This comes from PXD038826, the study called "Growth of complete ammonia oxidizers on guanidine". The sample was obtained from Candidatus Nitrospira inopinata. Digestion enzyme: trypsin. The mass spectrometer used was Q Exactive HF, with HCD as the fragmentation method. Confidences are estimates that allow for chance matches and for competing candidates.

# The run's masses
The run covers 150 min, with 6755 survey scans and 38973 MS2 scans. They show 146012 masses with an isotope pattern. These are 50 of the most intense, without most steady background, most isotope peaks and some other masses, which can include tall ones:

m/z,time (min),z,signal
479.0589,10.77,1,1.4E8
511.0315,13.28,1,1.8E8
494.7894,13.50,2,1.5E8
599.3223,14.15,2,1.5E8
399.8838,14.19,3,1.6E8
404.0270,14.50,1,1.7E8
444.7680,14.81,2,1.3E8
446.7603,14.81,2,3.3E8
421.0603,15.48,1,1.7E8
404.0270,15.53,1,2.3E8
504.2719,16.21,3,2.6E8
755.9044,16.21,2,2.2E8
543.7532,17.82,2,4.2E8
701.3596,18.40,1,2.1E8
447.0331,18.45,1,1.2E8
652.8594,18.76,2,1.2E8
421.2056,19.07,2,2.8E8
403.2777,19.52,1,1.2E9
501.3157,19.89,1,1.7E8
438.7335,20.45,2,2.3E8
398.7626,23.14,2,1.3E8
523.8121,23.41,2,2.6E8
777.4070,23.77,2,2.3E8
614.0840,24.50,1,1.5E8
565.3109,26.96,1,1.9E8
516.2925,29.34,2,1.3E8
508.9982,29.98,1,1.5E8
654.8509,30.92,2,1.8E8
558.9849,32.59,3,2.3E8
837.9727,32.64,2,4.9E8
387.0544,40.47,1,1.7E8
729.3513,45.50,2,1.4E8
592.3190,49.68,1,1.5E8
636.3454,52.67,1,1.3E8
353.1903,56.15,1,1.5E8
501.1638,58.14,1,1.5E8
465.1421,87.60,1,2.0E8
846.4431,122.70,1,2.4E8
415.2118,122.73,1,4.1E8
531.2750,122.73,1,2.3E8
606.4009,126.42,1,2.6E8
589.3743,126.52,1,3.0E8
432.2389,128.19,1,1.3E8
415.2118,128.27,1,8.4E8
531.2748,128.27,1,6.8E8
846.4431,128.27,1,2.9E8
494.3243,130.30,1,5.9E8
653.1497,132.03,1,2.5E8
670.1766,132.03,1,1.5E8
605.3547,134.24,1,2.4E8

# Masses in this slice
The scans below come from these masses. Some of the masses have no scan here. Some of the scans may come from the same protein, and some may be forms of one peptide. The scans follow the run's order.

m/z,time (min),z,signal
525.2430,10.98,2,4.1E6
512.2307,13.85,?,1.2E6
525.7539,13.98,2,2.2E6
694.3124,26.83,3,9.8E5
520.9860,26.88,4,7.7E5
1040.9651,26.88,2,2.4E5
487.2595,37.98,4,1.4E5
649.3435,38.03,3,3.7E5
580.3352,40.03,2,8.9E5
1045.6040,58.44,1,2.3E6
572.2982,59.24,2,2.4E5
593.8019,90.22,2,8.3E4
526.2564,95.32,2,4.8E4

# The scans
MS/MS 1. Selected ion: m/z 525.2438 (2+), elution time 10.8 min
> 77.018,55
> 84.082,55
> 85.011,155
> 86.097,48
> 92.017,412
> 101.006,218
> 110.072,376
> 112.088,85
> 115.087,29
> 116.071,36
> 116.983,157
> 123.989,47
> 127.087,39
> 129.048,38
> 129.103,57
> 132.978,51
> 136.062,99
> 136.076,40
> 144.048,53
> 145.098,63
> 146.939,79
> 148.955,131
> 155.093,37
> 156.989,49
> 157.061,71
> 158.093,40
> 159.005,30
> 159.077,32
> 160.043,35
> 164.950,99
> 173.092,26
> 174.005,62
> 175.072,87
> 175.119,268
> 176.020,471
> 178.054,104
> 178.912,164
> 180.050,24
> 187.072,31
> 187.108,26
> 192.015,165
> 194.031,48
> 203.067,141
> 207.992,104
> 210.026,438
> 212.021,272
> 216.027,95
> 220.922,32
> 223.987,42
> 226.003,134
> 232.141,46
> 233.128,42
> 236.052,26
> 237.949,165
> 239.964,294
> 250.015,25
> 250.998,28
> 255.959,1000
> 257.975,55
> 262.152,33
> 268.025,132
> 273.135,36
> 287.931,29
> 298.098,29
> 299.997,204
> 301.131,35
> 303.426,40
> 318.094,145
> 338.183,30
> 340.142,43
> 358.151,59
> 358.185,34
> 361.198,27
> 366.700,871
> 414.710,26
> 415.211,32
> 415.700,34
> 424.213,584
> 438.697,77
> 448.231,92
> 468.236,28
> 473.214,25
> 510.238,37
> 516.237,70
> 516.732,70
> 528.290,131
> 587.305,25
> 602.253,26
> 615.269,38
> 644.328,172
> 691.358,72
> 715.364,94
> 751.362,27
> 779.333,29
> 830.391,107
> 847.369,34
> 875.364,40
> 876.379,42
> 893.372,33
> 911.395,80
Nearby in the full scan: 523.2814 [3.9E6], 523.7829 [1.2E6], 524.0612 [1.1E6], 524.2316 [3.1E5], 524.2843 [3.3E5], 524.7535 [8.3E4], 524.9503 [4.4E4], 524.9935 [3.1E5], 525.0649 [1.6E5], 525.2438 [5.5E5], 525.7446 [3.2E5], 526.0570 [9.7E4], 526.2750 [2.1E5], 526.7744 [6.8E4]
Proposed sequence: SDDAGRSWR [95%]
Source protein: Exo-alpha-sialidase (NITINOP_1529, A0A0S4KTI6, Candidatus Nitrospira)
Explained peaks: 112.088 [imm R-17], 158.093 [y1-17], 175.072 [a2], 175.119 [y1], 203.067 [b2], 318.094 [b3], 358.185 [y6-17(2+)], 361.198 [y2], 366.700 [y6(2+)], 415.211 [y7-18(2+)], 415.700 [y7-17(2+)], 424.213 [y7(2+)], 448.231 [y3], 473.214 [y8-17(2+)], 516.237 [precursor-18(2+)], 516.732 [precursor-17(2+)], 587.305 [y4-17], 602.253 [b6], 644.328 [y5-17], 715.364 [y6-17], 830.391 [y7-17], 847.369 [a8], 875.364 [b8]

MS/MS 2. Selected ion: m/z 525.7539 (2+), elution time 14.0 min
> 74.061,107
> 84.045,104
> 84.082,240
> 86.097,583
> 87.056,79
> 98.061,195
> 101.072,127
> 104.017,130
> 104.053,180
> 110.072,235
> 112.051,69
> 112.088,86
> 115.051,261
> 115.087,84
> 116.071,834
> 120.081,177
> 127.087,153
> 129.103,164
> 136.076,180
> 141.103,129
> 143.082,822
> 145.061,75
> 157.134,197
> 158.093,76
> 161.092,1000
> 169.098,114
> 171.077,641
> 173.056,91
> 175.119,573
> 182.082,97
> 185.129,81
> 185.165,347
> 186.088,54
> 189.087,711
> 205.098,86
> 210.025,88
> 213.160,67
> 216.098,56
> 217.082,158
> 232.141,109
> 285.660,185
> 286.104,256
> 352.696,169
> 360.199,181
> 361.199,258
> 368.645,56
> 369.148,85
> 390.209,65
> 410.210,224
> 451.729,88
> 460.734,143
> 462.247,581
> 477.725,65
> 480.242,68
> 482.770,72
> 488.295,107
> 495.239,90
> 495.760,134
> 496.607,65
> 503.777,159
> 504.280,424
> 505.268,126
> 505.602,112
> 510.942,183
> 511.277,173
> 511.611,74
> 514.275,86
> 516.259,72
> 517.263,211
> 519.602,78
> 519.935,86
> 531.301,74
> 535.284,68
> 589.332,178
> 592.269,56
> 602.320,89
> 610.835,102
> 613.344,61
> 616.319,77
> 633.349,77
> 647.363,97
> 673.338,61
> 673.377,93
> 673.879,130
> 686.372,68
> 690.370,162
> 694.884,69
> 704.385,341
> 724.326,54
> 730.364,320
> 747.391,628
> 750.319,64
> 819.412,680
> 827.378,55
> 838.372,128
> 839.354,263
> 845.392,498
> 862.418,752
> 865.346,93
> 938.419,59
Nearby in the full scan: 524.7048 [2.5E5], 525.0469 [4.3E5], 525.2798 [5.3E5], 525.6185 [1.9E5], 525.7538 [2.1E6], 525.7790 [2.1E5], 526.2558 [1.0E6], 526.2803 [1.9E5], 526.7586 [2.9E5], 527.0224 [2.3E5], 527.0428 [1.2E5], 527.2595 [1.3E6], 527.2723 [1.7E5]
Proposed sequence: STDGGK(carb)TWR [90%]
Source protein: Exo-alpha-sialidase (NITINOP_1529, A0A0S4KTI6, Candidatus Nitrospira)
Explained peaks: 74.061 [imm T], 112.088 [imm R-17], 158.093 [y1-17], 161.092 [a2], 171.077 [b2-18], 175.119 [y1], 189.087 [b2], 286.104 [b3-18], 361.199 [y2], 462.247 [y3], 516.259 [GK(carb)TW internal], 616.319 [y4-17], 633.349 [y4], 673.338 [y5-17], 690.370 [y5], 730.364 [y6-17], 747.391 [y6], 845.392 [y7-17], 862.418 [y7]

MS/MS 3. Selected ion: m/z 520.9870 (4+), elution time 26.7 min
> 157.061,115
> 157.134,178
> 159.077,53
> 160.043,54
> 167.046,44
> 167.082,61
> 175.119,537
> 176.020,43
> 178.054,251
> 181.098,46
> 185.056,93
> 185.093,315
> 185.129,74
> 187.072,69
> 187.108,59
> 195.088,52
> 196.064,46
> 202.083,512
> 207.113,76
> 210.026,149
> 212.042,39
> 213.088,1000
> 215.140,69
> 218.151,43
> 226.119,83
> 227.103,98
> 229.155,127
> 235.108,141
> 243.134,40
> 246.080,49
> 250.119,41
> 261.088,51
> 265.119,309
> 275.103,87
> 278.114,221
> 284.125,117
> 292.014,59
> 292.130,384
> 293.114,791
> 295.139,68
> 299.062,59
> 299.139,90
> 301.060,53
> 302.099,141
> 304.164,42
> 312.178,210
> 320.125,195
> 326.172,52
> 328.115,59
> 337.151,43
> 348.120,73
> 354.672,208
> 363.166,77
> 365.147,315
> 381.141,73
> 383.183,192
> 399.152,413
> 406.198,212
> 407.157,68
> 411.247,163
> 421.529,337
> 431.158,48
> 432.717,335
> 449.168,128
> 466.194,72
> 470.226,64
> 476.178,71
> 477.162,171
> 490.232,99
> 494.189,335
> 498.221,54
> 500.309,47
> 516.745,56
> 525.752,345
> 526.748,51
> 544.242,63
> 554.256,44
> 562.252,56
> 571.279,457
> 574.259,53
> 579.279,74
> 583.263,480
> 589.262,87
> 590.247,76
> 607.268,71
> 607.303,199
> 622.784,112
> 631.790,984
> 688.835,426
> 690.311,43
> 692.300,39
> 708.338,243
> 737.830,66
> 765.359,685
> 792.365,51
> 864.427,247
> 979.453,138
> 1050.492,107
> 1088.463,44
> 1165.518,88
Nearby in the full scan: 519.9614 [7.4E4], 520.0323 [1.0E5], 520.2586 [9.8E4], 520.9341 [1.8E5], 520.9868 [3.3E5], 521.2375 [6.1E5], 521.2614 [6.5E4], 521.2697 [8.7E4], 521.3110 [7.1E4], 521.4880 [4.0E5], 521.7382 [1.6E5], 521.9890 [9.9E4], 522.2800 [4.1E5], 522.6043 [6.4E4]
Proposed sequence: SNYELPDPDADVGHC(cam)VHR [99%]
Source protein: Exo-alpha-sialidase (NITINOP_1529, A0A0S4KTI6, Candidatus Nitrospira)
Explained peaks: 159.077 [DA-28 internal], 175.119 [y1], 185.056 [b2-17], 185.093 [PD-28 internal], 187.072 [DA internal], 195.088 [GH internal], 202.083 [b2], 213.088 [PD internal], 215.140 [EL-28 internal], 243.134 [EL internal], 250.119 [NY-28 internal], 265.119 [YE-28 internal], 275.103 [YE-18 internal], 278.114 [NY internal], 284.125 [PDA internal], 293.114 [YE internal], 302.099 [DAD internal], 312.178 [y2], 326.172 [LPD internal], 328.115 [DPD internal], 337.151 [a3], 348.120 [b3-17], 354.672 [y5(2+)], 365.147 [b3], 383.183 [y6(2+)], 399.152 [DPDA internal], 406.198 [YEL internal], 407.157 [NYE internal], 411.247 [y3], 421.529 [y11(3+)], 432.717 [y7(2+)], 466.194 [a4], 476.178 [b4-18], 477.162 [b4-17], 490.232 [y8(2+)], 494.189 [b4], 498.221 [PDADV internal], 516.745 [y9-18(2+)], 525.752 [y9(2+)], 554.256 [y4-17], 571.279 [y4], 574.259 [y10-18(2+)], 579.279 [a5], 583.263 [y10(2+)], 589.262 [b5-18], 590.247 [b5-17], 607.268 [b5], 622.784 [y11-18(2+)], 631.790 [y11(2+)], 708.338 [y5], 737.830 [y13(2+)], 765.359 [y6], 864.427 [y7], 979.453 [y8], 1050.492 [y9], 1165.518 [y10]

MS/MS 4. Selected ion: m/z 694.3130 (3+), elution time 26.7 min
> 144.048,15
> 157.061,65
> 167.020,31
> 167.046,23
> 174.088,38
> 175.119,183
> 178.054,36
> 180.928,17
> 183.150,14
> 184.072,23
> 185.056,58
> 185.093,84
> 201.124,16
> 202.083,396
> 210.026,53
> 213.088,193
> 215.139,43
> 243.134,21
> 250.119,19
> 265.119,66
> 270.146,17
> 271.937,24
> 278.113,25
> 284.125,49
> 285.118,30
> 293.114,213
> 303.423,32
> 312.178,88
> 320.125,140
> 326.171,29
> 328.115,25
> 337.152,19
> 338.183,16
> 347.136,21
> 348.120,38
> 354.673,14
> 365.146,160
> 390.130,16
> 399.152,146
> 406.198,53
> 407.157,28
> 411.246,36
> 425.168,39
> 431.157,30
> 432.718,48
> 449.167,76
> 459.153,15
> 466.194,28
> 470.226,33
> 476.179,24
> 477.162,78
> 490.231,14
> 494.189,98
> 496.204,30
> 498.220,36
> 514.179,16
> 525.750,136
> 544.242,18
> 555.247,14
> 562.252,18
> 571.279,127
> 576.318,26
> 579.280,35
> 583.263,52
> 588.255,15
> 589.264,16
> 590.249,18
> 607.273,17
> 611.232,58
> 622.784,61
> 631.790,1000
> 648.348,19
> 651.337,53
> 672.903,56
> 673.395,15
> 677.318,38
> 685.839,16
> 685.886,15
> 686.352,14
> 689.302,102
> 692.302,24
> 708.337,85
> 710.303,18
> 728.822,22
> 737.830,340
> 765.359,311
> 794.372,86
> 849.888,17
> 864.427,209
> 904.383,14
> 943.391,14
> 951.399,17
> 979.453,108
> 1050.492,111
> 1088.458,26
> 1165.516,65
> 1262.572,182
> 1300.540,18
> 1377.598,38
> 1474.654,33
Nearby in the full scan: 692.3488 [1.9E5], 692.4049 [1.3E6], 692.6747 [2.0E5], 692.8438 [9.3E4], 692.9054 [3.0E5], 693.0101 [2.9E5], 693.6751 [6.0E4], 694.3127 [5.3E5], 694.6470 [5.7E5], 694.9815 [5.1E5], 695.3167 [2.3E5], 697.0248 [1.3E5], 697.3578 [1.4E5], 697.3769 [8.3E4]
Same neutral mass as scan 3, at another charge and at about the same time. Recurring here: that scan's y8, y8(2+), y9, y9(2+), y10, y10(2+), y11(2+) and y13(2+).
Proposed sequence: SNYELPDPDADVGHC(cam)VHR [99%]
Source protein: Exo-alpha-sialidase (NITINOP_1529, A0A0S4KTI6, Candidatus Nitrospira)
Explained peaks: 174.088 [a2], 175.119 [y1], 184.072 [b2-18], 185.056 [b2-17], 185.093 [PD-28 internal], 202.083 [b2], 213.088 [PD internal], 215.139 [EL-28 internal], 243.134 [EL internal], 250.119 [NY-28 internal], 265.119 [YE-28 internal], 278.113 [NY internal], 284.125 [PDA internal], 293.114 [YE internal], 312.178 [y2], 326.171 [LPD internal], 328.115 [DPD internal], 337.152 [a3], 347.136 [b3-18], 348.120 [b3-17], 354.673 [y5(2+)], 365.146 [b3], 399.152 [DPDA internal], 406.198 [YEL internal], 407.157 [NYE internal], 411.246 [y3], 425.168 [PDPD internal], 432.718 [y7(2+)], 466.194 [a4], 476.179 [b4-18], 477.162 [b4-17], 490.231 [y8(2+)], 494.189 [b4], 496.204 [PDPDA internal], 498.220 [PDADV internal], 525.750 [y9(2+)], 571.279 [y4], 579.280 [a5], 583.263 [y10(2+)], 589.264 [b5-18], 590.249 [b5-17], 607.273 [b5], 611.232 [PDPDAD internal], 622.784 [y11-18(2+)], 631.790 [y11(2+)], 689.302 [y12(2+)], 708.337 [y5], 728.822 [y13-18(2+)], 737.830 [y13(2+)], 765.359 [y6], 794.372 [y14(2+)], 849.888 [y15-18(2+)], 864.427 [y7], 979.453 [y8], 1050.492 [y9], 1165.516 [y10], 1262.572 [y11], 1377.598 [y12], 1474.654 [y13]

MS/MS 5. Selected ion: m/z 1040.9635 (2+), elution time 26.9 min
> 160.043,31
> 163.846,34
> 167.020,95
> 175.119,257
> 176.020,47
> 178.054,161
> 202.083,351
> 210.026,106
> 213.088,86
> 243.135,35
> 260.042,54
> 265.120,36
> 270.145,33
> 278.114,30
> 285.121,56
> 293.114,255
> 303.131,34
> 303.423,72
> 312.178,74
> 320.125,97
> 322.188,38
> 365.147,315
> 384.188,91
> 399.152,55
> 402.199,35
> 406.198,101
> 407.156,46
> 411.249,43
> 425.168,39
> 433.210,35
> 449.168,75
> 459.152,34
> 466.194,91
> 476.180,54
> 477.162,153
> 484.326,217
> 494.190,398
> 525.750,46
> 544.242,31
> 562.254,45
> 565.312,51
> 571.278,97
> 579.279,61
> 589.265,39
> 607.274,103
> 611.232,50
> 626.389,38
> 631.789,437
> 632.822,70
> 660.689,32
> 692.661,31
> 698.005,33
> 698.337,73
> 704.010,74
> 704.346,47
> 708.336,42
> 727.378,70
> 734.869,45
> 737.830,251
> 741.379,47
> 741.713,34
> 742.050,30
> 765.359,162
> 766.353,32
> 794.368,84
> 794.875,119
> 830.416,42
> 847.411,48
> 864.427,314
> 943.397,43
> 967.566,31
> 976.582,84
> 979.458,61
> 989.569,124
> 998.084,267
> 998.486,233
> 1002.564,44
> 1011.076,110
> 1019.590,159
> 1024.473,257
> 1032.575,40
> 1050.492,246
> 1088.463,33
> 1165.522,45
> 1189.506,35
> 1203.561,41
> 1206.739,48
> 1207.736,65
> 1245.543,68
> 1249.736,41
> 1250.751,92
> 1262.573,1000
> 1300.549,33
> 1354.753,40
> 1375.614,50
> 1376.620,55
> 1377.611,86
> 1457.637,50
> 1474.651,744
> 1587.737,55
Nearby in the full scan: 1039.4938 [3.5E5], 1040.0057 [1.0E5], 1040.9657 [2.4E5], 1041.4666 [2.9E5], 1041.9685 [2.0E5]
The same neutral mass as scan 4, in a different charge state and at about the same time. The peaks in common include that scan's y9(2+), y10, y11, y11(2+), y12, y13, y13(2+) and y14(2+).
Proposed sequence: SNYELPDPDADVGHC(cam)VHR [99%]
Source protein: Exo-alpha-sialidase (NITINOP_1529, A0A0S4KTI6, Candidatus Nitrospira)
Explained peaks: 175.119 [y1], 202.083 [b2], 213.088 [PD internal], 243.135 [EL internal], 265.120 [YE-28 internal], 278.114 [NY internal], 293.114 [YE internal], 312.178 [y2], 365.147 [b3], 399.152 [DPDA internal], 406.198 [YEL internal], 407.156 [NYE internal], 411.249 [y3], 425.168 [PDPD internal], 466.194 [a4], 476.180 [b4-18], 477.162 [b4-17], 494.190 [b4], 525.750 [y9(2+)], 571.278 [y4], 579.279 [a5], 589.265 [b5-18], 607.274 [b5], 611.232 [PDPDAD internal], 631.789 [y11(2+)], 708.336 [y5], 737.830 [y13(2+)], 765.359 [y6], 794.368 [y14(2+)], 794.875 [y14(2+) M+1], 864.427 [y7], 979.458 [y8], 1050.492 [y9], 1165.522 [y10], 1245.543 [y11-17], 1262.573 [y11], 1377.611 [y12], 1457.637 [y13-17], 1474.651 [y13], 1587.737 [y14]

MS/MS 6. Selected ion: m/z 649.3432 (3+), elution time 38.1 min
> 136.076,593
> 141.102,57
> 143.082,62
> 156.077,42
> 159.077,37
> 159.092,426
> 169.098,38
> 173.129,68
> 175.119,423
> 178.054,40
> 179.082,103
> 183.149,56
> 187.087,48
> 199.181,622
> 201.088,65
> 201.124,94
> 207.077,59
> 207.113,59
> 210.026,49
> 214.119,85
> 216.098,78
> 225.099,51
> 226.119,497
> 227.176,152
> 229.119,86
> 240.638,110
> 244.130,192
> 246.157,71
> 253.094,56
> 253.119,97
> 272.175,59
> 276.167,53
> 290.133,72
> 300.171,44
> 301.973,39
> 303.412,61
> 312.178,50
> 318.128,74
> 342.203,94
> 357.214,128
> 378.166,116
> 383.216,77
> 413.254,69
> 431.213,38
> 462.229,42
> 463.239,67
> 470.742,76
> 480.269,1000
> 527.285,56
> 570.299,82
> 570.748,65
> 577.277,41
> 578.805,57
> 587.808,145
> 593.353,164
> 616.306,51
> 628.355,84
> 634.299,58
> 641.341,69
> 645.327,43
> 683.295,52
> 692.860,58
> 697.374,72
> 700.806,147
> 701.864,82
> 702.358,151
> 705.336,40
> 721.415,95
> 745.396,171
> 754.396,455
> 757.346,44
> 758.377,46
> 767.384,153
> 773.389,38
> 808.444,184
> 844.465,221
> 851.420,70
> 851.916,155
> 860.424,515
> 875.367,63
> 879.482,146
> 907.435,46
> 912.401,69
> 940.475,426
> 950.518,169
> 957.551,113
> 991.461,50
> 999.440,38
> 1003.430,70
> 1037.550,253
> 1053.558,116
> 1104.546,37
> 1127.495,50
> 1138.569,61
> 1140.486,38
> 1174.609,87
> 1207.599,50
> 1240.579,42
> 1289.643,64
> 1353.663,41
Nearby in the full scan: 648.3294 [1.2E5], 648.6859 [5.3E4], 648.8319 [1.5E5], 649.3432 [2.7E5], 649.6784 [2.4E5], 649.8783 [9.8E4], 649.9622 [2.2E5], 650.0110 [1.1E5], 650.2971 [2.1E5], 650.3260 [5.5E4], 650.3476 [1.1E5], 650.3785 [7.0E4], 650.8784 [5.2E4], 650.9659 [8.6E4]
Proposed sequence: LIWMLDHSAASQLPAHR [99%]
Source protein: 6-phosphogluconolactonase (pgl, A0A0S4KRE6, Candidatus Nitrospira)
Explained peaks: 141.102 [PA-28 internal], 143.082 [AA internal], 159.077 [SA internal], 159.092 [imm W], 169.098 [PA internal], 175.119 [y1], 199.181 [a2], 216.098 [SQ internal], 225.099 [HS internal], 227.176 [b2], 240.638 [y4(2+)], 253.094 [DH internal], 272.175 [IW-28 internal], 290.133 [WM-28 internal], 300.171 [IW internal], 312.178 [y2], 318.128 [WM internal], 383.216 [y3], 413.254 [b3], 431.213 [IWM internal], 463.239 [y4-17], 480.269 [y4], 578.805 [y11-18(2+)], 587.808 [y11(2+)], 593.353 [y5], 645.327 [y12(2+)], 692.860 [y13-18(2+)], 701.864 [y13(2+)], 721.415 [y6], 754.396 [b6-18], 758.377 [y14-18(2+)], 767.384 [y14(2+)], 808.444 [y7], 851.420 [y15-18(2+)], 851.916 [y15-17(2+)], 860.424 [y15(2+)], 879.482 [y8], 950.518 [y9], 1037.550 [y10], 1138.569 [b10], 1174.609 [y11], 1207.599 [b11-18], 1289.643 [y12], 1353.663 [b12]
Likely co-fragmented peptide: IDILVNNAGITR, 2+, precursor 649.88. Ions: 229.119 [b2], 276.167 [y2], 342.203 [b3], 745.396 [y7], 844.465 [y8], 957.551 [y9]

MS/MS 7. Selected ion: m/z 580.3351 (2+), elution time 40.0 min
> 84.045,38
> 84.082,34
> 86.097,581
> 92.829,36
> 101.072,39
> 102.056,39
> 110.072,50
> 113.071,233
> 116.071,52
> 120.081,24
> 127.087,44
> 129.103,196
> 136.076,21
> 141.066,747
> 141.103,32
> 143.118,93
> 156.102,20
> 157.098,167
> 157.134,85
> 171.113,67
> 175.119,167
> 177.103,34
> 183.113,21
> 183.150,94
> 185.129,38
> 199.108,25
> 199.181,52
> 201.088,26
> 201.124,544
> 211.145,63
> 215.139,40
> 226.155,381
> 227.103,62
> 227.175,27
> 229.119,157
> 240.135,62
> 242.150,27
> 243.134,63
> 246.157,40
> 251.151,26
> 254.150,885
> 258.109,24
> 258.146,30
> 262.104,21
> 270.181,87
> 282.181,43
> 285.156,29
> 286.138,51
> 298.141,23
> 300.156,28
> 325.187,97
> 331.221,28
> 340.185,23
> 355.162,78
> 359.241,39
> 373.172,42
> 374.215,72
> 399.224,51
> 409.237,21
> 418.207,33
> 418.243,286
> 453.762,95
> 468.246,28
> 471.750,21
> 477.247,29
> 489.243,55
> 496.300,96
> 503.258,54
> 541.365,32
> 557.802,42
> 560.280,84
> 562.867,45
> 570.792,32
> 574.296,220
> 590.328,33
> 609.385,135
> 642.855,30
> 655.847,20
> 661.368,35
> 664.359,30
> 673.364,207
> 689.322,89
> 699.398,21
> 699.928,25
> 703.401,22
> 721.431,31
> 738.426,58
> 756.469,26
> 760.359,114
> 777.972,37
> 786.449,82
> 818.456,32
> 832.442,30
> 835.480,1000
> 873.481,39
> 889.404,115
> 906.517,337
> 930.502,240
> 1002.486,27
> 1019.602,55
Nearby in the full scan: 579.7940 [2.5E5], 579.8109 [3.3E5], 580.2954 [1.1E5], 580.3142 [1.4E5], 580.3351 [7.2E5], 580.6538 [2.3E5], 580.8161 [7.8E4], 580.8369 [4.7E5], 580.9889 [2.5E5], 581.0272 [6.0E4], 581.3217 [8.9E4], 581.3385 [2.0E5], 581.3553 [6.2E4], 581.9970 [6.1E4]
Proposed sequence: (carb)-PIAPEIHLAR [80%]
Source protein: 6-phosphogluconolactonase (pgl, A0A0S4KRE6, Candidatus Nitrospira), if the peptide is right
Explained peaks: 84.045 [imm E-18], 86.097 [imm L/I], 102.056 [imm E], 110.072 [imm H], 113.071 [a1], 141.066 [b1], 157.134 [IA-28 internal], 175.119 [y1], 185.129 [IA internal], 199.108 [PE-28 internal], 215.139 [EI-28 internal], 226.155 [a2], 227.103 [PE internal], 243.134 [EI internal], 246.157 [y2], 251.151 [IH internal], 254.150 [b2], 282.181 [IAP internal], 298.141 [APE internal], 325.187 [b3], 340.185 [PEI internal], 359.241 [y3], 409.237 [y7-18(2+)], 418.243 [y7(2+)], 453.762 [y8(2+)], 477.247 [PEIH internal], 496.300 [y4], 590.328 [PEIHL internal], 609.385 [y5], 661.368 [PEIHLA internal], 738.426 [y6], 818.456 [y7-17], 835.480 [y7], 906.517 [y8], 1019.602 [y9]

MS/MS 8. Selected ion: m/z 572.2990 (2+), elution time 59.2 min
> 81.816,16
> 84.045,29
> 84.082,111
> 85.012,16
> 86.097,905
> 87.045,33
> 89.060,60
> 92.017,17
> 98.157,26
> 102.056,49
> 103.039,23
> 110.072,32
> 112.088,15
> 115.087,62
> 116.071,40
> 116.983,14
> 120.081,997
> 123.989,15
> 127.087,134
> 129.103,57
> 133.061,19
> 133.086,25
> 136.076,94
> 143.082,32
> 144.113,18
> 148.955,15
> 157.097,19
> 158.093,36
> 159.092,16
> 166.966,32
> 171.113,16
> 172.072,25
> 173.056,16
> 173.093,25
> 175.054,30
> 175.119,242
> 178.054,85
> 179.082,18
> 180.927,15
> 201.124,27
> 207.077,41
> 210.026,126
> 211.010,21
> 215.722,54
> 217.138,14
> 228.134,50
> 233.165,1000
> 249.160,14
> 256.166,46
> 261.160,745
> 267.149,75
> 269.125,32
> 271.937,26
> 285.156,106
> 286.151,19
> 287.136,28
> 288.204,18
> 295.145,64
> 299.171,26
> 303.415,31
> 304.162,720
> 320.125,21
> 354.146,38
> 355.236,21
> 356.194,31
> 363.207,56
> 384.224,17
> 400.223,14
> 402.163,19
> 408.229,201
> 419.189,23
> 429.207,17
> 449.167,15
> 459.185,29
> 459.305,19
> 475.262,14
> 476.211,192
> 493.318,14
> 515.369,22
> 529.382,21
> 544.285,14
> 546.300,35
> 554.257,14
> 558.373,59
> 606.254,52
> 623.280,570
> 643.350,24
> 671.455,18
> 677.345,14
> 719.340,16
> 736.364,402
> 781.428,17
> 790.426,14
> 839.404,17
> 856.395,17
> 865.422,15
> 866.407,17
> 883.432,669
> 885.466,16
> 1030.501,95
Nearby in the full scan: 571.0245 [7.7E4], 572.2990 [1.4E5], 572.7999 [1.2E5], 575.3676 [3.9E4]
Proposed sequence: LFFLFGDER [99%]
Source protein: 6-phosphogluconolactonase (pgl, A0A0S4KRE6, Candidatus Nitrospira)
Explained peaks: 84.045 [imm E-18], 86.097 [imm L/I], 102.056 [imm E], 112.088 [imm R-17], 120.081 [imm F], 158.093 [y1-17], 173.056 [GD internal], 175.119 [y1], 233.165 [a2], 261.160 [b2], 267.149 [FF-28 internal], 286.151 [y2-18], 287.136 [y2-17], 295.145 [FF internal], 304.162 [y2], 320.125 [FGD internal], 402.163 [y3-17], 408.229 [b3], 419.189 [y3], 449.167 [FGDE internal], 459.185 [y4-17], 476.211 [y4], 606.254 [y5-17], 623.280 [y5], 719.340 [y6-17], 736.364 [y6], 865.422 [y7-18], 866.407 [y7-17], 883.432 [y7], 1030.501 [y8]

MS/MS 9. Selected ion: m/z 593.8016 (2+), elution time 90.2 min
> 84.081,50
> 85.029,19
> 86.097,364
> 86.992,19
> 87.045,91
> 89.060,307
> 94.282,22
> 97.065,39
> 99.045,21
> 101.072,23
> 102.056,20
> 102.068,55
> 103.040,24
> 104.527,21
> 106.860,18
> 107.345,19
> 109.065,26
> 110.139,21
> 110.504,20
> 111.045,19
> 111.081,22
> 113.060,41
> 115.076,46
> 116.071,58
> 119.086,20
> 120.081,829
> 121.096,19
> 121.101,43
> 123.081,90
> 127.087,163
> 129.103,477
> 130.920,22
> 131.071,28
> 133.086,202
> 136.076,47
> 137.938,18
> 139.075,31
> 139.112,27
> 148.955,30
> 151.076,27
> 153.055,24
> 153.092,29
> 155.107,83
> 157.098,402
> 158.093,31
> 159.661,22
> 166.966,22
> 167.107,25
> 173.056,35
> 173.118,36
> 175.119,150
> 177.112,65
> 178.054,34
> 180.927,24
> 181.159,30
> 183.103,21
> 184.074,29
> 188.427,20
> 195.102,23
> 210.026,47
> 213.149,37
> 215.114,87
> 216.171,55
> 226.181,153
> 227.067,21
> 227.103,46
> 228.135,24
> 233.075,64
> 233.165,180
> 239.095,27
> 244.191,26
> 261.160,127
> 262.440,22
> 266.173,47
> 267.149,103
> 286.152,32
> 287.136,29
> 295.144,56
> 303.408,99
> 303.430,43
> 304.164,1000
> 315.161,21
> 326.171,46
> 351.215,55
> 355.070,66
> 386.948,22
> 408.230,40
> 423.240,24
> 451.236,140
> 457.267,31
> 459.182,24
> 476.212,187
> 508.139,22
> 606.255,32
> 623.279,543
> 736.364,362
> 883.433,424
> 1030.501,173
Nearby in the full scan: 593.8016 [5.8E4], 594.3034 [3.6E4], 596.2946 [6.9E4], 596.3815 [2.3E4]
Against scan 8, this peptide measures about 43.01 Da heavier. Recurring here: scan 8's y1, y4, y5, y6 and y8. Shifted by that mass: that scan's b2 to 304.164, b3 to 451.236.
Proposed sequence: (carb)-LFFLFGDER [90%]
Source protein: 6-phosphogluconolactonase (pgl, A0A0S4KRE6, Candidatus Nitrospira)
Explained peaks: 86.097 [imm L/I], 102.056 [imm E], 120.081 [imm F], 129.103 [a1], 157.098 [b1], 158.093 [y1-17], 173.056 [GD internal], 175.119 [y1], 233.165 [FL-28 internal], 261.160 [FL internal], 267.149 [FF-28 internal], 286.152 [b2-18], 287.136 [y2-17], 295.144 [FF internal], 304.164 [b2], 408.230 [FFL internal], 423.240 [a3], 451.236 [b3], 459.182 [y4-17], 476.212 [y4], 606.255 [y5-17], 623.279 [y5], 736.364 [y6], 883.433 [b7], 1030.501 [y8]

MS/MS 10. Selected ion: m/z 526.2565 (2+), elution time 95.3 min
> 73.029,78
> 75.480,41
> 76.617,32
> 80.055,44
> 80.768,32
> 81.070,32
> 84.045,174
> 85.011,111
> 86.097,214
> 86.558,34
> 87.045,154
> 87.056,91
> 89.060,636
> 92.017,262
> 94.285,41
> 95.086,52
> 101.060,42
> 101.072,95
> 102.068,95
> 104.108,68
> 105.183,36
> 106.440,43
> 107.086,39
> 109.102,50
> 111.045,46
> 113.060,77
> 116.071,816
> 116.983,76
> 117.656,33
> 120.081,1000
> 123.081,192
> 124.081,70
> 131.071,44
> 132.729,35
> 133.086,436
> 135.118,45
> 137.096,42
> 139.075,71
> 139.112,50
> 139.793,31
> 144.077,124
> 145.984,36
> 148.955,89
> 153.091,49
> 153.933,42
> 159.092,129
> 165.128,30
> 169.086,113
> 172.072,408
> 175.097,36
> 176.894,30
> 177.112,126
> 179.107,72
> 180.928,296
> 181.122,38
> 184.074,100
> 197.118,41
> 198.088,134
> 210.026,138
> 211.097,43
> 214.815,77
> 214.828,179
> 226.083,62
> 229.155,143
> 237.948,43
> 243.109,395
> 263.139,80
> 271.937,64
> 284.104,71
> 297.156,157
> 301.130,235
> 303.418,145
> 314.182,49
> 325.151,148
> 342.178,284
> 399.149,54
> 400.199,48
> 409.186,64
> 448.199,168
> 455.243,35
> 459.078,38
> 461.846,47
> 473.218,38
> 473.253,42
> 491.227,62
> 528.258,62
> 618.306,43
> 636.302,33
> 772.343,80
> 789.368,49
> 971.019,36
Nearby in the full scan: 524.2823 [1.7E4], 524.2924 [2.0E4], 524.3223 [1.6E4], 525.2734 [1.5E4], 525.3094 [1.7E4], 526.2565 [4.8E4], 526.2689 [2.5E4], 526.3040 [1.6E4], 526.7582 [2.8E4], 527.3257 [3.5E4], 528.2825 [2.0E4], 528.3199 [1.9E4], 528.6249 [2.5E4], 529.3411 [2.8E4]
Proposed sequence: (carb)-QAVWNFFP [90%]
Source protein: 6-phosphogluconolactonase (pgl, A0A0S4KRE6, Candidatus Nitrospira)
Explained peaks: 84.045 [imm Q-17], 87.056 [imm N], 101.072 [imm Q], 116.071 [y1], 120.081 [imm F], 144.077 [a1], 159.092 [imm W], 172.072 [b1], 226.083 [b2-17], 243.109 [b2], 263.139 [y2], 314.182 [a3], 325.151 [b3-17], 342.178 [b3], 400.199 [VWN internal], 409.186 [NFF internal], 448.199 [WNF internal], 528.258 [b4], 772.343 [b6-17], 789.368 [b6]

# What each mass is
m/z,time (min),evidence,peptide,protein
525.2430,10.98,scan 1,SDDAGRSWR,Exo-alpha-sialidase (A0A0S4KTI6)
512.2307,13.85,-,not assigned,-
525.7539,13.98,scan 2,STDGGK(carb)TWR,Exo-alpha-sialidase (A0A0S4KTI6)
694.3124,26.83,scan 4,SNYELPDPDADVGHC(cam)VHR,Exo-alpha-sialidase (A0A0S4KTI6)
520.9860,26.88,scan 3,SNYELPDPDADVGHC(cam)VHR,Exo-alpha-sialidase (A0A0S4KTI6)
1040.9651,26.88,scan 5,SNYELPDPDADVGHC(cam)VHR,Exo-alpha-sialidase (A0A0S4KTI6)
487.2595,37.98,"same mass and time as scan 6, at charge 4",LIWMLDHSAASQLPAHR,pgl
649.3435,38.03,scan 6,LIWMLDHSAASQLPAHR,pgl
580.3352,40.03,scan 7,(carb)-PIAPEIHLAR (uncertain),"pgl, if the peptide is right"
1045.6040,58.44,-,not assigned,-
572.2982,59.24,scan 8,LFFLFGDER,pgl
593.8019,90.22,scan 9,(carb)-LFFLFGDER,pgl
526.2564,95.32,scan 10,(carb)-QAVWNFFP,pgl

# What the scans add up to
- Scans 1, 2, 3, 4 and 5: 3 peptides of Exo-alpha-sialidase (NITINOP_1529, A0A0S4KTI6, Candidatus Nitrospira). These scans cover residues 153-161, 224-241 and 263-271 of its 394 residues.
- Scans 6, 8, 9 and 10: 3 peptides of 6-phosphogluconolactonase (pgl, A0A0S4KRE6, Candidatus Nitrospira). These scans cover residues 69-77 and 236-260 of its 260 residues. Scan 7 may belong here too.